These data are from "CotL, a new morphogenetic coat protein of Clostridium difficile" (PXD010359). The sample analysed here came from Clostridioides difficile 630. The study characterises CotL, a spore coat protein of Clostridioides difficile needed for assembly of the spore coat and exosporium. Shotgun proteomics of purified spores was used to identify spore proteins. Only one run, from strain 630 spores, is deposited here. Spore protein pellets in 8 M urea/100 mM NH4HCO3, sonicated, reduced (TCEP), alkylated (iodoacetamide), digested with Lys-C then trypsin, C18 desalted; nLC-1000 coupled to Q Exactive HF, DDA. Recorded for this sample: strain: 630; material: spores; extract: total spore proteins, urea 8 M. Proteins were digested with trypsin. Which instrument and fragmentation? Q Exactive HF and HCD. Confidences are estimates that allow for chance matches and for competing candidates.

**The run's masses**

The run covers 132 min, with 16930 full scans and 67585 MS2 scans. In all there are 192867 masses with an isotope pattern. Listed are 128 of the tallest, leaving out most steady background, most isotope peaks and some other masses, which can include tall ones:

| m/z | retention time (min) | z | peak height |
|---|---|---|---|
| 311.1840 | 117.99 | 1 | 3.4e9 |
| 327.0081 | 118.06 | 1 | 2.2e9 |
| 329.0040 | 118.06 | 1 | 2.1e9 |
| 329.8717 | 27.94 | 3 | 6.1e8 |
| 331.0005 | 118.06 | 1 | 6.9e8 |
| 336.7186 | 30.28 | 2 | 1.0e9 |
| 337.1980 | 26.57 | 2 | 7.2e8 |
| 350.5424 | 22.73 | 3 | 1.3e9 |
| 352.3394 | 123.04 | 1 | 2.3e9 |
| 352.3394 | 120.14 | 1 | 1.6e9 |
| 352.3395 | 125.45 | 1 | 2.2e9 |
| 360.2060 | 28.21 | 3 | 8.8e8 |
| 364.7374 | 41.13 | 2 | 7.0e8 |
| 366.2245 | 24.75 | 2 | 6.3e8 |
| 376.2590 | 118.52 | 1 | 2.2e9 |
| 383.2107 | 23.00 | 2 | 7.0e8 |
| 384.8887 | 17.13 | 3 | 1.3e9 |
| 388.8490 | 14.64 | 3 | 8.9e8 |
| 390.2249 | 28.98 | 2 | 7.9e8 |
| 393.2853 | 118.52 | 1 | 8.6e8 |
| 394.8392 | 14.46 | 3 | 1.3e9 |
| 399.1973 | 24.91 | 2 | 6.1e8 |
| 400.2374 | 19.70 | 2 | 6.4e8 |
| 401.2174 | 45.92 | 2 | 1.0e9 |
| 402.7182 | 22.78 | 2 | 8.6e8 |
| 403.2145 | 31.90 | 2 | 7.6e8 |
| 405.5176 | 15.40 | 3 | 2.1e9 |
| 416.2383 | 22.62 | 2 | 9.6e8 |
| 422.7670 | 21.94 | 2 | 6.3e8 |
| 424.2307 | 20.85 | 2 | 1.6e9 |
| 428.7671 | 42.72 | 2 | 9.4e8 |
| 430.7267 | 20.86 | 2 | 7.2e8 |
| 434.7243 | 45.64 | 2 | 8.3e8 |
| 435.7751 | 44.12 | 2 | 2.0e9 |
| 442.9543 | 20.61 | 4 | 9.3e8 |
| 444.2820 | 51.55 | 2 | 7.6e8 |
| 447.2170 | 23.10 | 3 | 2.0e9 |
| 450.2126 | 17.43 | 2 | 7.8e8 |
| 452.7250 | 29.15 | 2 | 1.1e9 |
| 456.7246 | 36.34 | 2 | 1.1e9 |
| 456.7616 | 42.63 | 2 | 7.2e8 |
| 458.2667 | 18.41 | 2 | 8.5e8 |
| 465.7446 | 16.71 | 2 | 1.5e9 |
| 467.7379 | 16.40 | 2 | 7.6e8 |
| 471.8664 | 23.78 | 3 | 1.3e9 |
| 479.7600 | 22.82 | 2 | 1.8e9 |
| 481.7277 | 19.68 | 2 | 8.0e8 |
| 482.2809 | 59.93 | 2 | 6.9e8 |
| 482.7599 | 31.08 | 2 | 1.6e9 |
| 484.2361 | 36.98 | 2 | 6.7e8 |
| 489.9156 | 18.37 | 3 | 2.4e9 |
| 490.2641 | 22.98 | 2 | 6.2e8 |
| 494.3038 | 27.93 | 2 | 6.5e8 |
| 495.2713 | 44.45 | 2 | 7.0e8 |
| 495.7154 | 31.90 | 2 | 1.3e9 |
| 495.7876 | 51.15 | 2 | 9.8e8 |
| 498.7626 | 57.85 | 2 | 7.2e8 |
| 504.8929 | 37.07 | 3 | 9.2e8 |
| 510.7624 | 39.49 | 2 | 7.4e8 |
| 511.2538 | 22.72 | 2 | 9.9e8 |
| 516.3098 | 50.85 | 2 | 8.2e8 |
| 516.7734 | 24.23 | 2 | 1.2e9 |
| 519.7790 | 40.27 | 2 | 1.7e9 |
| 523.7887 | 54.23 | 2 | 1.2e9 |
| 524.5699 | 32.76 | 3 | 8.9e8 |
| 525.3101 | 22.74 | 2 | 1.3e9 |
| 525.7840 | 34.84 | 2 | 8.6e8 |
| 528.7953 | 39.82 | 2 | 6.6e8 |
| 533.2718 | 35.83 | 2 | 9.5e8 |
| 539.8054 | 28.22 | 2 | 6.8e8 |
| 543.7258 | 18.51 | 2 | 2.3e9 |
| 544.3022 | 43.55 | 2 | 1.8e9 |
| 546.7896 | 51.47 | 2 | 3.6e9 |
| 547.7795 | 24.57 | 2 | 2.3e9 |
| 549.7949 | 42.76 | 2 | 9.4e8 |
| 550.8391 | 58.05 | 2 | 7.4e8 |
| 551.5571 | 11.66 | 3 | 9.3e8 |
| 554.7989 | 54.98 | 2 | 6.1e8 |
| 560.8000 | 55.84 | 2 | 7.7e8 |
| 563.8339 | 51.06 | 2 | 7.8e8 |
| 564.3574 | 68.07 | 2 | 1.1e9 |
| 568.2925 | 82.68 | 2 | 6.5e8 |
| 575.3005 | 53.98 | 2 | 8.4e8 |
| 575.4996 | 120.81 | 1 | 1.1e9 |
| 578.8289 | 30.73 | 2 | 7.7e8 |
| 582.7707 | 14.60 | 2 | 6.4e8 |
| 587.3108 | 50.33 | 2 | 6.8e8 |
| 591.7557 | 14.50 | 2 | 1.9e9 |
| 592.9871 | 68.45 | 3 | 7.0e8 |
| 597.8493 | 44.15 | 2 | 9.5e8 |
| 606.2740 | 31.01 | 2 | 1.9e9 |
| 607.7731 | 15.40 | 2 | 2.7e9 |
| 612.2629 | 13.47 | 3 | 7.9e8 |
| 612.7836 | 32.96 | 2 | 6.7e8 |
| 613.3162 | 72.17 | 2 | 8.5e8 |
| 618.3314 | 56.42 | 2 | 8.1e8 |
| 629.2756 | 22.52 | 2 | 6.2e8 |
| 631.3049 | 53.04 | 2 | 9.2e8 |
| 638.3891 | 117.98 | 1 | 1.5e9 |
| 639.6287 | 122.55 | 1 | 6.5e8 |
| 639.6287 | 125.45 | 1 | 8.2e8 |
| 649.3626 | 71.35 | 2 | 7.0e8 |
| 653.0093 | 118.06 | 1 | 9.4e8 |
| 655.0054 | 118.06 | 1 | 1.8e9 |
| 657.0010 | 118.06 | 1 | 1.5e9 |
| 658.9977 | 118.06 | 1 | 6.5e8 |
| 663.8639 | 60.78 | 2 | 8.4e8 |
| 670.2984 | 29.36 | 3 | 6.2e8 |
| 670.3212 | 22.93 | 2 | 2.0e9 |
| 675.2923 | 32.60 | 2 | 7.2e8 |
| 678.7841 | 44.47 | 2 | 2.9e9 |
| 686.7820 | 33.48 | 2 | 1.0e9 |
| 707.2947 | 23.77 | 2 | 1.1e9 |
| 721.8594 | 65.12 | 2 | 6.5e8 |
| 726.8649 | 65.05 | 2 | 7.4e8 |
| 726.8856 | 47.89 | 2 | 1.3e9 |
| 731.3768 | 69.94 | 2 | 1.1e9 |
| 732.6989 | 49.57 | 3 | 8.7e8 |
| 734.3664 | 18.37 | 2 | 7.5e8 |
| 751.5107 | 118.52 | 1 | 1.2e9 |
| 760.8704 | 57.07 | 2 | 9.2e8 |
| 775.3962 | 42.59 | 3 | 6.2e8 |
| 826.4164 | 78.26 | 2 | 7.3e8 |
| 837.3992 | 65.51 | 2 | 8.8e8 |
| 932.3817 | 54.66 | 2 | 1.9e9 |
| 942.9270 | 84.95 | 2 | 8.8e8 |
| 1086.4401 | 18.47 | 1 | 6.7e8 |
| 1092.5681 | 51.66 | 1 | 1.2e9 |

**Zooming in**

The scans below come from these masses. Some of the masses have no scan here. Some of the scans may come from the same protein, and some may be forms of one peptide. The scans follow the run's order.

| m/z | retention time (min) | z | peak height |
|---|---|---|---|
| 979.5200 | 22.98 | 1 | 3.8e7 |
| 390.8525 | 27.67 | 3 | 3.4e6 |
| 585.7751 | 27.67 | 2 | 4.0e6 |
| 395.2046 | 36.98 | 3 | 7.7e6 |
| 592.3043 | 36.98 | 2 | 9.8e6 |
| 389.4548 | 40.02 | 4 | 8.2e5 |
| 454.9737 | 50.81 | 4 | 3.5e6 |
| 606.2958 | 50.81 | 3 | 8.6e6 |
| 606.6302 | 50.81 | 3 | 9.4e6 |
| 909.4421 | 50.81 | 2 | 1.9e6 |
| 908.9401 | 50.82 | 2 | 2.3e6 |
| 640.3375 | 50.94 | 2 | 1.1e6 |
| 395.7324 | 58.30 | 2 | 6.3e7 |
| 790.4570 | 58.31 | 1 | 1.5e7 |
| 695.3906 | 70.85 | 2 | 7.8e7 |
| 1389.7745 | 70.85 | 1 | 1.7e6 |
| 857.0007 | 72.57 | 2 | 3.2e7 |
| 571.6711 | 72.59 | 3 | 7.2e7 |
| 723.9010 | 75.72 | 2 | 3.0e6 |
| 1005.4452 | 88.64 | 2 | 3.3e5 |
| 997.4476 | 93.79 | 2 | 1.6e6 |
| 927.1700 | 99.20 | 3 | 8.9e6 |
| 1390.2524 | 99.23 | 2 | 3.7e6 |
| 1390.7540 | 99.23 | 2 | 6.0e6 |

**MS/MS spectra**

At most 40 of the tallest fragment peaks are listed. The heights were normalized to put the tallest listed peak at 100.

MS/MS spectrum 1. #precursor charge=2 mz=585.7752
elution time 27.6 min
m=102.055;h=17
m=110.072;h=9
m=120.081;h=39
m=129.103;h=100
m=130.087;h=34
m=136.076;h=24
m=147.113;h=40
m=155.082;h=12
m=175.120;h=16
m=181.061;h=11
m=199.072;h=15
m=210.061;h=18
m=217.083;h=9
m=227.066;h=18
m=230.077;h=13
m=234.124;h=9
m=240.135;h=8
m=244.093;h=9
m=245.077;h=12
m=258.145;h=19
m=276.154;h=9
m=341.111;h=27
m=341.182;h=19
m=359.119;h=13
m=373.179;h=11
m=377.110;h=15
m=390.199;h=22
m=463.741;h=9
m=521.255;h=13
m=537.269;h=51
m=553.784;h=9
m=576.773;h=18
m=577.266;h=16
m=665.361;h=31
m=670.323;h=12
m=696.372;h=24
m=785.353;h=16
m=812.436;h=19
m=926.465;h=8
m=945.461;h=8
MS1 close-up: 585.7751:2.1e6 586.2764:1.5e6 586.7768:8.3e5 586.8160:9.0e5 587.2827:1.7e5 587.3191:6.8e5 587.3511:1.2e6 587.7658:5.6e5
Interpretation: EDNFKFNEK
Conf.: very strong
Next best: -
Peaks accounted for: 102.055 is a1; 120.081 is Imm-F; 129.103 is y1-H2O; 130.087 is y1-NH3; 147.113 is y1; 217.083 is a2; 227.066 is b2-H2O; 230.077 is int(DN); 244.093 is int(NE); 245.077 is b2; 258.145 is y2-H2O; 276.154 is y2; 341.111 is b3-H2O; 359.119 is b3; 390.199 is y3; 463.741 is y7 2+; 521.255 is y8 2+; 537.269 is y4; 576.773 is p-H2O 2+; 577.266 is p-NH3 2+; 665.361 is y5; 812.436 is y6; 926.465 is y7

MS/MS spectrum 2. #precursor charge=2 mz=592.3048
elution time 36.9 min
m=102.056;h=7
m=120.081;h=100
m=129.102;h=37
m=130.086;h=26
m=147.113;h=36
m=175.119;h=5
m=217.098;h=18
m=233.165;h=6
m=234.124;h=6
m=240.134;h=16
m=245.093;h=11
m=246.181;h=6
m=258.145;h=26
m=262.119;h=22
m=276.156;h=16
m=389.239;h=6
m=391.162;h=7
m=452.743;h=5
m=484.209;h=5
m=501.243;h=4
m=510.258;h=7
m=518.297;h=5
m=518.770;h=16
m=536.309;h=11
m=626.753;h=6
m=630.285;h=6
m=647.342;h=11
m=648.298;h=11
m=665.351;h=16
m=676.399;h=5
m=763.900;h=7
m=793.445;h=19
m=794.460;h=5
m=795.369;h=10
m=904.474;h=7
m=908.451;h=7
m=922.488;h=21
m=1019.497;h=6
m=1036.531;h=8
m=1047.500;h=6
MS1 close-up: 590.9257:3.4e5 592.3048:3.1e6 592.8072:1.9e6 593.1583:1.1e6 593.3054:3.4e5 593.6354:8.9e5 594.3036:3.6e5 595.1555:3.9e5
Interpretation: FNEKEFIEK
Conf.: very strong
Next best: -
Peaks accounted for: 102.056 is Imm-E; 120.081 is Imm-F; 129.102 is y1-H2O; 130.086 is y1-NH3; 147.113 is y1; 234.124 is a2; 245.093 is b2-NH3; 258.145 is y2-H2O; 262.119 is b2; 276.156 is y2; 389.239 is y3; 391.162 is b3; 452.743 is y7-H2O 2+; 501.243 is b4-H2O; 510.258 is y8-NH3 2+; 518.297 is y4-H2O; 518.770 is y8 2+; 536.309 is y4; 630.285 is b5-H2O; 647.342 is y5-H2O; 648.298 is b5; 665.351 is y5; 793.445 is y6; 795.369 is b6; 904.474 is y7-H2O; 908.451 is b7; 922.488 is y7; 1036.531 is y8

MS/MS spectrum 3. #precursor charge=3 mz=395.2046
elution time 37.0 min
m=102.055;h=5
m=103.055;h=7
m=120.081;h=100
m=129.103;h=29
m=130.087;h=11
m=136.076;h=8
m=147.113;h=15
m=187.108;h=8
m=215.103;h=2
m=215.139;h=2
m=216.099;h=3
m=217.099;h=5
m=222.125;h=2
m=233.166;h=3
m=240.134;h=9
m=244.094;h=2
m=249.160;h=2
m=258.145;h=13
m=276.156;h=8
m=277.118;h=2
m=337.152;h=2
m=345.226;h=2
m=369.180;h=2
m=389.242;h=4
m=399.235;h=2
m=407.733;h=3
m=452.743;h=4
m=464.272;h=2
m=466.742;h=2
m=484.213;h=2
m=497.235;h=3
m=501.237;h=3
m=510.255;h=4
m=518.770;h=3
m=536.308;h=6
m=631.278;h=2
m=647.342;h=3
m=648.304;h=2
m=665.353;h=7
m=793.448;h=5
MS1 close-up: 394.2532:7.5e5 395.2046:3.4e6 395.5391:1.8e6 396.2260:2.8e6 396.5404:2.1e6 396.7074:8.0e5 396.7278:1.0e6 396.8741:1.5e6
The same neutral mass as scan 2, at another charge and at about the same time. Shared peaks include that scan's b5, y1, y2, y3, y4, y5, y6 and y8 2+.
Interpretation: FNEKEFIEK
Conf.: very strong
Next best: -
Peaks accounted for: 102.055 is Imm-E; 120.081 is Imm-F; 129.103 is y1-H2O; 130.087 is y1-NH3; 147.113 is y1; 216.099 is int(NE-CO); 244.094 is int(NE); 258.145 is y2-H2O; 276.156 is y2; 277.118 is int(EF); 389.242 is y3; 452.743 is y7-H2O 2+; 518.770 is y8 2+; 536.308 is y4; 631.278 is b5-NH3; 647.342 is y5-H2O; 648.304 is b5; 665.353 is y5; 793.448 is y6

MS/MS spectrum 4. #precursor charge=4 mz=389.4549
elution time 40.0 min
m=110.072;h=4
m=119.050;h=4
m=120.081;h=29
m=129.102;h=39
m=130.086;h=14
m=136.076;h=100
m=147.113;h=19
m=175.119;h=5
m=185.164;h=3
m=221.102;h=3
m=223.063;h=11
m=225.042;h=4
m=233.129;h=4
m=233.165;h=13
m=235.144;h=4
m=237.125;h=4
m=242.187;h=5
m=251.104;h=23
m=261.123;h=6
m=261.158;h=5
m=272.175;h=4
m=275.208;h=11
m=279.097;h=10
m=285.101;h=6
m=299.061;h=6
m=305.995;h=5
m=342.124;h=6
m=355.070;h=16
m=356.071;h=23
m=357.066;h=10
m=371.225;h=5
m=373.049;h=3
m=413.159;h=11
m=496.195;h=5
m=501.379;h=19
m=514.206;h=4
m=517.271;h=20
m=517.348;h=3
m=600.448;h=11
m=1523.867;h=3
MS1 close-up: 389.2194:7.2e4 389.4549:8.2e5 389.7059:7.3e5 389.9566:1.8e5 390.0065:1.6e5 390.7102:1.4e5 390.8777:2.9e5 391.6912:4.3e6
Interpretation: M[Oxidation]HGATYDYVLLKK
Conf.: very strong
Next best: -
Peaks accounted for: 110.072 is Imm-H; 129.102 is y1-H2O; 130.086 is y1-NH3; 136.076 is Imm-Y; 147.113 is y1; 221.102 is b2-CH4SO; 242.187 is int(LK); 251.104 is int(YD-CO); 275.208 is y2; 279.097 is int(YD); 285.101 is b2; 342.124 is b3; 413.159 is b4; 496.195 is b5-H2O; 501.379 is y4; 514.206 is b5; 600.448 is y5

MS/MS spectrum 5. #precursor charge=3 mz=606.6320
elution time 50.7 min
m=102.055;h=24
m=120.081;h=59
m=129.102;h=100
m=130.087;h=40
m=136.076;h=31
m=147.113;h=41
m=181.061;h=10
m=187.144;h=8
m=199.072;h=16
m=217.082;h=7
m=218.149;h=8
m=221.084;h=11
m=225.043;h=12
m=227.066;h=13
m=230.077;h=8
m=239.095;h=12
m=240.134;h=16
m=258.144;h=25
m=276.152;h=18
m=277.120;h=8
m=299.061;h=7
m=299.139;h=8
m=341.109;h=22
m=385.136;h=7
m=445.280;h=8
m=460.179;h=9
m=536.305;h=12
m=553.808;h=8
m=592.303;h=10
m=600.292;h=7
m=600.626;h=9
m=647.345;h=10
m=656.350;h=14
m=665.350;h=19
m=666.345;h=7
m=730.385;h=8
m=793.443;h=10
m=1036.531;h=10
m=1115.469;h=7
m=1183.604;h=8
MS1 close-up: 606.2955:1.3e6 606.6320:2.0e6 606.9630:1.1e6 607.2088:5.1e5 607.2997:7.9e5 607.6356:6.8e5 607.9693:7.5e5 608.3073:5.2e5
Interpretation: EDNFKFNEKEFIEK isolated at M+1
Conf.: very strong
Next best: -
Peaks accounted for: 102.055 is a1; 120.081 is Imm-F; 129.102 is y1-H2O; 130.087 is y1-NH3; 147.113 is y1; 217.082 is a2; 227.066 is b2-H2O; 230.077 is int(DN); 258.144 is y2-H2O; 276.152 is y2; 277.120 is int(EF); 341.109 is b3-H2O; 536.305 is y4; 592.303 is y9 2+; 600.292 is p-H2O 3+; 600.626 is p-NH3 3+; 647.345 is y5-H2O; 656.350 is y10 2+; 665.350 is y5; 793.443 is y6; 1036.531 is y8; 1183.604 is y9

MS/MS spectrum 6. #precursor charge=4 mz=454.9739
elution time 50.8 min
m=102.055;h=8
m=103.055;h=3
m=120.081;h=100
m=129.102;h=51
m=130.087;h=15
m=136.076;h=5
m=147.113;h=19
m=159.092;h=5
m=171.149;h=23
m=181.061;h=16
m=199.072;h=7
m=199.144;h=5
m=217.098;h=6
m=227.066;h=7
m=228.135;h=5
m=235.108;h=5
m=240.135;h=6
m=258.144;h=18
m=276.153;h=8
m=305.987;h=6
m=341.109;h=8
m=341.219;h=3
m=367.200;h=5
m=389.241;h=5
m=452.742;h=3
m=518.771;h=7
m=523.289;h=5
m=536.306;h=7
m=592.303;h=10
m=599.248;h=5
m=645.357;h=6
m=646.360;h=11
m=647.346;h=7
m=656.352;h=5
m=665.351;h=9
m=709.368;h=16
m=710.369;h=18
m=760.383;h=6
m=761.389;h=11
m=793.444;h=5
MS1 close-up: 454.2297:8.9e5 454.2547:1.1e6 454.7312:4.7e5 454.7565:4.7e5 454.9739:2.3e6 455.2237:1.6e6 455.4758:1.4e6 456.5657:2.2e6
Relative to scan 2, the neutral mass is about 633.27 Da heavier. Recurring here: that scan's y1, y2, y3, y4, y5, y6 and y8 2+.
Interpretation: EDNFKFNEKEFIEK
Conf.: very strong
Next best: -
Peaks accounted for: 102.055 is a1; 120.081 is Imm-F; 129.102 is y1-H2O; 130.087 is y1-NH3; 147.113 is y1; 227.066 is b2-H2O; 258.144 is y2-H2O; 276.153 is y2; 341.109 is b3-H2O; 389.241 is y3; 452.742 is y7-H2O 2+; 518.771 is y8 2+; 536.306 is y4; 592.303 is y9 2+; 647.346 is y5-H2O; 656.352 is y10 2+; 665.351 is y5; 793.444 is y6

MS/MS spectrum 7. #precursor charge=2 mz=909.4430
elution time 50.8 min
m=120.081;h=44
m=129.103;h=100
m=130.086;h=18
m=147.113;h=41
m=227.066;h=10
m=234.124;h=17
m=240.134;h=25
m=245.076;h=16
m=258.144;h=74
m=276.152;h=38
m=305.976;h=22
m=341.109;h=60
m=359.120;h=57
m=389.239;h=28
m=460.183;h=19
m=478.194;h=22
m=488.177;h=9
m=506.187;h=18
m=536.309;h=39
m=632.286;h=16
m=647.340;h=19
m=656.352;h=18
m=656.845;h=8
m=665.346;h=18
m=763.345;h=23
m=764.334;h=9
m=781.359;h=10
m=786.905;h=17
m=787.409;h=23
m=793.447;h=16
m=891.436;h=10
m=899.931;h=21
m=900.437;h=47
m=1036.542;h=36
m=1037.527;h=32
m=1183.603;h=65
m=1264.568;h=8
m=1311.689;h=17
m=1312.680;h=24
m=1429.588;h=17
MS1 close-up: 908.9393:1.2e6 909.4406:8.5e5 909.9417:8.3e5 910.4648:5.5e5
Interpretation: EDNFKFNEKEFIEK isolated at M+1
Conf.: very strong
Next best: -
Peaks accounted for: 120.081 is Imm-F; 129.103 is y1-H2O; 130.086 is y1-NH3; 147.113 is y1; 227.066 is b2-H2O; 245.076 is b2; 258.144 is y2-H2O; 276.152 is y2; 341.109 is b3-H2O; 359.120 is b3; 389.239 is y3; 478.194 is a4; 488.177 is b4-H2O; 506.187 is b4; 536.309 is y4; 632.286 is b10-H2O 2+; 647.340 is y5-H2O; 656.352 is y10 2+; 665.346 is y5; 763.345 is b6-H2O; 764.334 is b6-NH3; 781.359 is b6; 786.905 is y12 2+; 787.409 is y12 2+ isotope; 793.447 is y6; 899.931 is p-H2O 2+; 900.437 is p-NH3 2+; 1036.542 is y8; 1183.603 is y9; 1264.568 is b10-NH3; 1311.689 is y10

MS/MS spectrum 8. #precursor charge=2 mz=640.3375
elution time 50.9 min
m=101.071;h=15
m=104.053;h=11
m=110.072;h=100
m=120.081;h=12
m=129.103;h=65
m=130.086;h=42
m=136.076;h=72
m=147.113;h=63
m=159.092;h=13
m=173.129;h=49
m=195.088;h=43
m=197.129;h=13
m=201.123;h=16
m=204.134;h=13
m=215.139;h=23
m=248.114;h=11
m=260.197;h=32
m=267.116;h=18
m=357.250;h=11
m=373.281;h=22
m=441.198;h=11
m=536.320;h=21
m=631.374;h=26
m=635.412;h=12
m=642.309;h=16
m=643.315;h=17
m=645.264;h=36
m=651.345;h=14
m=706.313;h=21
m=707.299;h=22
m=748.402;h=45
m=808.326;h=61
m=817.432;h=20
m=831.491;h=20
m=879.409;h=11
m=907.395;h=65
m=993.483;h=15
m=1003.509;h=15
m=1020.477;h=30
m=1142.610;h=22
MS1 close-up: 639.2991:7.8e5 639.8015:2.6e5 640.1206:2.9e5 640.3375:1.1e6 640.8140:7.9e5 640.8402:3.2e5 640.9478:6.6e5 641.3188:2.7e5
Interpretation: HGATYDYVLLK
Conf.: very strong
Next best: -
Peaks accounted for: 110.072 is Imm-H; 129.103 is y1-H2O; 130.086 is y1-NH3; 136.076 is Imm-Y; 147.113 is y1; 195.088 is b2; 248.114 is b3-H2O; 260.197 is y2; 373.281 is y3; 635.412 is y5; 645.264 is b6; 808.326 is b7; 907.395 is b8; 1020.477 is b9; 1142.610 is y10

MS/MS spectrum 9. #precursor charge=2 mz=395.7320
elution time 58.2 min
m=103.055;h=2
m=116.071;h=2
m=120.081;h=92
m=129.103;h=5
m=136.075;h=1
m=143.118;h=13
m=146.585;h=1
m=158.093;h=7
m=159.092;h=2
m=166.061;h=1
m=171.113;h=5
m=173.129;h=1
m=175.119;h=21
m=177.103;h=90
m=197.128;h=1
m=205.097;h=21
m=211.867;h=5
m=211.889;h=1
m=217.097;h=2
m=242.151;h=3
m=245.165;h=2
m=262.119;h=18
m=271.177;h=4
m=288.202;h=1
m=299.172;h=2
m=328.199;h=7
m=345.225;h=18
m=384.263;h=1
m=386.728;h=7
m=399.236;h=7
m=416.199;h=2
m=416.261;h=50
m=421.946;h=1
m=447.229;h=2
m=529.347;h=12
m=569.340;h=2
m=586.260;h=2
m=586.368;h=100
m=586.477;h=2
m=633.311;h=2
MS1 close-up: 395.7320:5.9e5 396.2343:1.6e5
Interpretation: GFGLAGLR
Conf.: very strong
Next best: -
Peaks accounted for: 120.081 is Imm-F; 143.118 is int(GL-CO); 158.093 is y1-NH3; 171.113 is int(GL); 175.119 is y1; 177.103 is a2; 205.097 is b2; 242.151 is int(GLA); 262.119 is b3; 271.177 is y2-NH3; 288.202 is y2; 299.172 is int(GLAG); 328.199 is y3-NH3; 345.225 is y3; 386.728 is p-H2O 2+; 399.236 is y4-NH3; 416.261 is y4; 529.347 is y5; 569.340 is y6-NH3; 586.368 is y6

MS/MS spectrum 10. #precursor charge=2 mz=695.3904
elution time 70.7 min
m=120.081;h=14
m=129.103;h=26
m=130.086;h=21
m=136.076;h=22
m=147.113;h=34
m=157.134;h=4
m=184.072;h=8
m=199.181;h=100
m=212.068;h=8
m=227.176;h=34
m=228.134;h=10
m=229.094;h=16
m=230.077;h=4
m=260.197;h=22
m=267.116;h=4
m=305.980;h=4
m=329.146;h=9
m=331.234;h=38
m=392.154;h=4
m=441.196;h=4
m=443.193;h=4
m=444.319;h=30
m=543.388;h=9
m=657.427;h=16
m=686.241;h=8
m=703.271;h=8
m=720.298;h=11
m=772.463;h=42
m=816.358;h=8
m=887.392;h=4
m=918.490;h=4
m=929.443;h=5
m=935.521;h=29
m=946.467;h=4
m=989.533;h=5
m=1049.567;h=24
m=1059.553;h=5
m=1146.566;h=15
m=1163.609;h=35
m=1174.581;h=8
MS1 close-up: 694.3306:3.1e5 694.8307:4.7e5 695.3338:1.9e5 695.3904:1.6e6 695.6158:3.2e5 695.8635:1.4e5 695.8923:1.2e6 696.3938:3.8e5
Interpretation: LLNNYDNVIALK
Conf.: very strong
Next best: -
Peaks accounted for: 129.103 is y1-H2O; 130.086 is y1-NH3; 136.076 is Imm-Y; 147.113 is y1; 199.181 is a2; 227.176 is b2; 228.134 is int(LN); 229.094 is int(NN); 230.077 is int(DN); 260.197 is y2; 329.146 is int(DNV); 331.234 is y3; 392.154 is int(NNY); 444.319 is y4; 543.388 is y5; 657.427 is y6; 772.463 is y7; 918.490 is y8-NH3; 929.443 is b8-NH3; 935.521 is y8; 946.467 is b8; 1049.567 is y9; 1059.553 is b9; 1163.609 is y10

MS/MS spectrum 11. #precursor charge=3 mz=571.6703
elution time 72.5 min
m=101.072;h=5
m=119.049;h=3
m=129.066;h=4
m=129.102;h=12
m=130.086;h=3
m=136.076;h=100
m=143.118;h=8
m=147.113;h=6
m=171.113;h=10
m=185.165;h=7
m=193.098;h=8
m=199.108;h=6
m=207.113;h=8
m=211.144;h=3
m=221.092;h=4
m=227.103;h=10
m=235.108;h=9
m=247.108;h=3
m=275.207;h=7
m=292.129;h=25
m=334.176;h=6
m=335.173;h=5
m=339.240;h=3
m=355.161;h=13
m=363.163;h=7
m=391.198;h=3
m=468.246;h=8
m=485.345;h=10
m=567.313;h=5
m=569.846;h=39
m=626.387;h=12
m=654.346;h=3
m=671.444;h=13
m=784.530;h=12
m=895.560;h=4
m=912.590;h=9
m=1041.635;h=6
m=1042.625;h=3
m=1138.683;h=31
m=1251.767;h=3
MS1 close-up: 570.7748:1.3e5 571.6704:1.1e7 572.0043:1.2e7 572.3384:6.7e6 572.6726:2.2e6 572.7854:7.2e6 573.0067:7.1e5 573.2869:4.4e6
Interpretation: AGYAVLPEQLVSPIKK
Conf.: very strong
Next best: -
Peaks accounted for: 101.072 is a2; 129.066 is b2; 129.102 is y1-H2O; 130.086 is y1-NH3; 136.076 is Imm-Y; 143.118 is int(AV-CO); 147.113 is y1; 171.113 is int(AV); 193.098 is int(GY-CO); 199.108 is int(PE-CO); 207.113 is int(YA-CO); 211.144 is int(LP); 221.092 is int(GY); 227.103 is int(PE); 235.108 is int(YA); 275.207 is y2; 292.129 is b3; 334.176 is int(YAV); 335.173 is a4; 339.240 is int(PIK); 355.161 is int(PEQ); 363.163 is b4; 391.198 is int(GYAV); 468.246 is int(LPEQ); 485.345 is y4; 567.313 is int(PEQLV); 569.846 is y10 2+; 626.387 is y11 2+; 654.346 is int(PEQLVS); 671.444 is y6; 784.530 is y7; 895.560 is y8-NH3; 912.590 is y8; 1041.635 is y9; 1138.683 is y10; 1251.767 is y11

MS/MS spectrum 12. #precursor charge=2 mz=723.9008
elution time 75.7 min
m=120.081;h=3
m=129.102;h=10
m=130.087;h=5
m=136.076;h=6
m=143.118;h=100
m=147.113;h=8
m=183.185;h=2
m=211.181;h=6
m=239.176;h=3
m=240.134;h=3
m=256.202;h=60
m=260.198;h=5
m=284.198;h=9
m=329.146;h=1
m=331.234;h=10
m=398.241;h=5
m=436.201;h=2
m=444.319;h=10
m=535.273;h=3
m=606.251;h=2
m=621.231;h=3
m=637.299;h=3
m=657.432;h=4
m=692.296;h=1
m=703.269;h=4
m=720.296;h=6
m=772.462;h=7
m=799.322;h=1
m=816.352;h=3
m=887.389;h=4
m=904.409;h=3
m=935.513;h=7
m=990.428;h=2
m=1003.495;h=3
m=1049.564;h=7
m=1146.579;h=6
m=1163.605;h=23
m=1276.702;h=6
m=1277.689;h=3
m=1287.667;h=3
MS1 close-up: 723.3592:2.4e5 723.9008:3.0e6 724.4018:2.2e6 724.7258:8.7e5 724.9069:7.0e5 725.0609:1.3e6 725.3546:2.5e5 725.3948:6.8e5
Relative to scan 10, the neutral mass is about 57.02 Da heavier. The peaks in common include that scan's y2, y3, y4, y6, y7, y8, y9 and y10. Moved by the same mass: scan 10's b2 to 284.198, b8 to 1003.495.
Interpretation: [Carbamidomethyl]-LLNNYDNVIALK
Conf.: strong
Next best: -
Peaks accounted for: 129.102 is y1-H2O; 130.087 is y1-NH3; 136.076 is Imm-Y; 143.118 is a1; 147.113 is y1; 256.202 is a2; 260.198 is y2; 284.198 is b2; 329.146 is int(DNV); 331.234 is y3; 398.241 is b3; 444.319 is y4; 657.432 is y6; 772.462 is y7; 887.389 is b7-NH3; 904.409 is b7; 935.513 is y8; 1003.495 is b8; 1049.564 is y9; 1146.579 is y10-NH3; 1163.605 is y10; 1276.702 is y11

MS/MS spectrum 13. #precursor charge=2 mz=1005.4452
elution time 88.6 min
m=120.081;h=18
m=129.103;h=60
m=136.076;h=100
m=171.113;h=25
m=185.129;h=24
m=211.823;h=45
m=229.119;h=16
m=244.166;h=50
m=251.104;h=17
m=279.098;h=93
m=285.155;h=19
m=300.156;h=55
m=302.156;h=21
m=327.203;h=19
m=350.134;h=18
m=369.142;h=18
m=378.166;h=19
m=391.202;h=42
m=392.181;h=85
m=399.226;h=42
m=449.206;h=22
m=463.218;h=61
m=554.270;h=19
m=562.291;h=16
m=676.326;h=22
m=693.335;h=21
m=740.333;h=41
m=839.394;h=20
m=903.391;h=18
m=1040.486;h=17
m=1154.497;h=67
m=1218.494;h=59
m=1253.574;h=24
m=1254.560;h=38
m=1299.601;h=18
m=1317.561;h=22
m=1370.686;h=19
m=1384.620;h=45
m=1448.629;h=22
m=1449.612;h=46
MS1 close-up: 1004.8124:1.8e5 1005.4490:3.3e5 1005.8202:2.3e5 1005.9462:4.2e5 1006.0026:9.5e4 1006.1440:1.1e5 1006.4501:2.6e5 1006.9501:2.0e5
Interpretation: YDIAVMVDEAYGEYM[Oxidation]PK
Conf.: very strong
Next best: -
Peaks accounted for: 129.103 is y1-H2O; 136.076 is Imm-Y; 171.113 is int(AV); 185.129 is int(IA); 229.119 is int(DI); 244.166 is y2; 251.104 is a2; 279.098 is b2; 300.156 is int(DIA); 302.156 is int(AVM); 327.203 is y3-CH4SO; 350.134 is int(YGE); 391.202 is y3; 392.181 is b3; 399.226 is int(DIAV); 463.218 is b4; 554.270 is y4; 562.291 is b5; 676.326 is y6-CH4SO; 693.335 is b6; 740.333 is y6; 839.394 is y7-CH4SO; 903.391 is y7; 1154.497 is y10-CH4SO; 1218.494 is y10; 1253.574 is y11-CH4SO; 1317.561 is y11; 1384.620 is y12-CH4SO; 1448.629 is y12

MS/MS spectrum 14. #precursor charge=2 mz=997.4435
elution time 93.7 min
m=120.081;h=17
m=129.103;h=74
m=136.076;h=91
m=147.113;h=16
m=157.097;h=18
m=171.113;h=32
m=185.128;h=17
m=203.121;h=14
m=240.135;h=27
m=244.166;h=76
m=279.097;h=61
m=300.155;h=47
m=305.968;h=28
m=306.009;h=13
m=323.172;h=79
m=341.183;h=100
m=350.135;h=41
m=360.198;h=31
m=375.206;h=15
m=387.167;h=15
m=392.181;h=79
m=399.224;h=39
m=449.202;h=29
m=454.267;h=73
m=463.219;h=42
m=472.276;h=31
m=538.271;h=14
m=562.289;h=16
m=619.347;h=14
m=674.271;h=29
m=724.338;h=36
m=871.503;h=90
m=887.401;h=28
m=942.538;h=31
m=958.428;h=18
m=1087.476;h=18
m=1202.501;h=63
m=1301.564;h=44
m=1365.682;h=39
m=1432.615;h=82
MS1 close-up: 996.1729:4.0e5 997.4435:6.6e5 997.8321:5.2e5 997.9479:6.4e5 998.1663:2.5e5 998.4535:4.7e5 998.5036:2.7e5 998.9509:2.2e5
Relative to scan 13, the neutral mass is about 16.00 Da lighter. Recurring here: that scan's b2, b3, b4, b5 and y2. Moved by the same mass: scan 13's y3 to 375.206, y4 to 538.271, y6 to 724.338, y7 to 887.401, y10 to 1202.501.
Interpretation: YDIAVMVDEAYGEYMPK
Conf.: strong
Next best: -
Peaks accounted for: 129.103 is y1-H2O; 136.076 is Imm-Y; 147.113 is y1; 171.113 is int(AV); 185.128 is int(IA); 244.166 is y2; 279.097 is b2; 300.155 is int(DIA); 350.135 is int(YGE); 375.206 is y3; 392.181 is b3; 399.224 is int(DIAV); 463.219 is b4; 538.271 is y4; 562.289 is b5; 724.338 is y6; 887.401 is y7; 958.428 is y8; 1087.476 is y9; 1202.501 is y10; 1301.564 is y11; 1432.615 is y12

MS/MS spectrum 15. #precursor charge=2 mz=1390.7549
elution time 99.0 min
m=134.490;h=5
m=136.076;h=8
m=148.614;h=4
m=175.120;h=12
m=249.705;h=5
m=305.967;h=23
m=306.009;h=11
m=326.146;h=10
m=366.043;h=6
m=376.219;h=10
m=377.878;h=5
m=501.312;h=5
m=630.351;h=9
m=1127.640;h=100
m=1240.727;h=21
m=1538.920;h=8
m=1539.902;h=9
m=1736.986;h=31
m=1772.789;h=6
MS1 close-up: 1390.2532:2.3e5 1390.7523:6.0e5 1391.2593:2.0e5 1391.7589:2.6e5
Interpretation: VIYIDNPNNPTGQIIPLSSIENIVR isolated at M+1
Conf.: strong
Next best: -
Peaks accounted for: 136.076 is Imm-Y; 175.120 is y1; 326.146 is int(NPN); 376.219 is b3; 501.312 is y4; 630.351 is y5; 1127.640 is y10; 1240.727 is y11; 1538.920 is y14; 1736.986 is y16

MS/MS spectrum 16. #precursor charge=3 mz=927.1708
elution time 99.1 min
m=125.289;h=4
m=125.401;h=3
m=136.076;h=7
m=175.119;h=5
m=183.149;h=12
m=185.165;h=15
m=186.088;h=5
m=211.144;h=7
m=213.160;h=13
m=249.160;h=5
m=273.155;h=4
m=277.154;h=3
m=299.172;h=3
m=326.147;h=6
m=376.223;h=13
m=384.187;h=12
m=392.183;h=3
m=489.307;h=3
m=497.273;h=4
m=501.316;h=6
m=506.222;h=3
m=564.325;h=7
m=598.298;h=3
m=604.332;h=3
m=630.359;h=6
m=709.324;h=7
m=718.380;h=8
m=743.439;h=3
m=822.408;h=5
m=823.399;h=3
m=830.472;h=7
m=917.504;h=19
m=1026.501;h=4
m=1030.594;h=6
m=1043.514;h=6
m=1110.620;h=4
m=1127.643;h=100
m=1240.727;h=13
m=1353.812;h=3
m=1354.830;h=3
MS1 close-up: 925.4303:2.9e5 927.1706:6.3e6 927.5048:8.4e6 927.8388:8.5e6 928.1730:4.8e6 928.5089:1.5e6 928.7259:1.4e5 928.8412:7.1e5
Interpretation: VIYIDNPNNPTGQIIPLSSIENIVR
Conf.: very strong
Next best: -
Peaks accounted for: 136.076 is Imm-Y; 175.119 is y1; 183.149 is int(IP-CO); 185.165 is a2; 186.088 is int(GQ); 211.144 is int(IP); 213.160 is b2; 249.160 is int(IY-CO); 277.154 is int(IY); 299.172 is int(GQI); 326.147 is int(NPN); 376.223 is b3; 384.187 is int(PTGQ); 392.183 is int(YID); 489.307 is b4; 497.273 is int(PTGQI); 501.316 is y4; 506.222 is int(YIDN); 564.325 is y10 2+; 604.332 is b5; 630.359 is y5; 718.380 is b6; 743.439 is y6; 830.472 is y7; 917.504 is y8; 1030.594 is y9; 1043.514 is b9; 1110.620 is y10-NH3; 1127.643 is y10; 1240.727 is y11; 1353.812 is y12

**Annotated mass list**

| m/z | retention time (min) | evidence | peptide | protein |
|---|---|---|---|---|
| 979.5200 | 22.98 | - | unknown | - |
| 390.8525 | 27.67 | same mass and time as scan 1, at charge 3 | EDNFKFNEK | Pyridoxal phosphate-dependent transferase (Q182I8) |
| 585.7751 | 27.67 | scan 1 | EDNFKFNEK | Pyridoxal phosphate-dependent transferase (Q182I8) |
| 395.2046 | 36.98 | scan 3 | FNEKEFIEK | Pyridoxal phosphate-dependent transferase (Q182I8) |
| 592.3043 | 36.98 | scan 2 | FNEKEFIEK | Pyridoxal phosphate-dependent transferase (Q182I8) |
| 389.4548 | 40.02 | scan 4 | M[Oxidation]HGATYDYVLLKK | Pyridoxal phosphate-dependent transferase (Q182I8) |
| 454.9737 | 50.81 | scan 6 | EDNFKFNEKEFIEK | Pyridoxal phosphate-dependent transferase (Q182I8) |
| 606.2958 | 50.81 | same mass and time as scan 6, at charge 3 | EDNFKFNEKEFIEK | Pyridoxal phosphate-dependent transferase (Q182I8) |
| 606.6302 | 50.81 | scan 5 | EDNFKFNEKEFIEK isolated at M+1 | Pyridoxal phosphate-dependent transferase (Q182I8) |
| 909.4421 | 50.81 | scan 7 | EDNFKFNEKEFIEK isolated at M+1 | Pyridoxal phosphate-dependent transferase (Q182I8) |
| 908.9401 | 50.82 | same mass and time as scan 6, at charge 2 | EDNFKFNEKEFIEK | Pyridoxal phosphate-dependent transferase (Q182I8) |
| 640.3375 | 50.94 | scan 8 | HGATYDYVLLK | Pyridoxal phosphate-dependent transferase (Q182I8) |
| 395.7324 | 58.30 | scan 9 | GFGLAGLR | Pyridoxal phosphate-dependent transferase (Q182I8) |
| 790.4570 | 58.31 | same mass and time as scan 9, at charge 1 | GFGLAGLR | Pyridoxal phosphate-dependent transferase (Q182I8) |
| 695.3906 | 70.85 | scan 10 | LLNNYDNVIALK | Pyridoxal phosphate-dependent transferase (Q182I8) |
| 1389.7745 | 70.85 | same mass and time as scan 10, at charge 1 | LLNNYDNVIALK | Pyridoxal phosphate-dependent transferase (Q182I8) |
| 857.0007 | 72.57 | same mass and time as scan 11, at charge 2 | AGYAVLPEQLVSPIKK | Pyridoxal phosphate-dependent transferase (Q182I8) |
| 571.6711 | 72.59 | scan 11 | AGYAVLPEQLVSPIKK | Pyridoxal phosphate-dependent transferase (Q182I8) |
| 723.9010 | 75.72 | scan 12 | [Carbamidomethyl]-LLNNYDNVIALK | Pyridoxal phosphate-dependent transferase (Q182I8) |
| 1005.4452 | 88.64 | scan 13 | YDIAVMVDEAYGEYM[Oxidation]PK | Pyridoxal phosphate-dependent transferase (Q182I8) |
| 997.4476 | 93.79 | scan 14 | YDIAVMVDEAYGEYMPK | Pyridoxal phosphate-dependent transferase (Q182I8) |
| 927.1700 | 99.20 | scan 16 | VIYIDNPNNPTGQIIPLSSIENIVR | Pyridoxal phosphate-dependent transferase (Q182I8) |
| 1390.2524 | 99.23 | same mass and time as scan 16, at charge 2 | VIYIDNPNNPTGQIIPLSSIENIVR | Pyridoxal phosphate-dependent transferase (Q182I8) |
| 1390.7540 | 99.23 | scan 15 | VIYIDNPNNPTGQIIPLSSIENIVR isolated at M+1 | Pyridoxal phosphate-dependent transferase (Q182I8) |

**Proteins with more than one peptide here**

- Scans 1, 2, 3, 4, 5, 6, 7, 8, 9, 10, 11, 12, 13, 14, 15 and 16: 10 peptides of Pyridoxal phosphate-dependent transferase (CD630_25020, Q182I8). These scans cover residues 125-151, 158-182, 187-203, 210-221 and 226-249 of its 367 residues.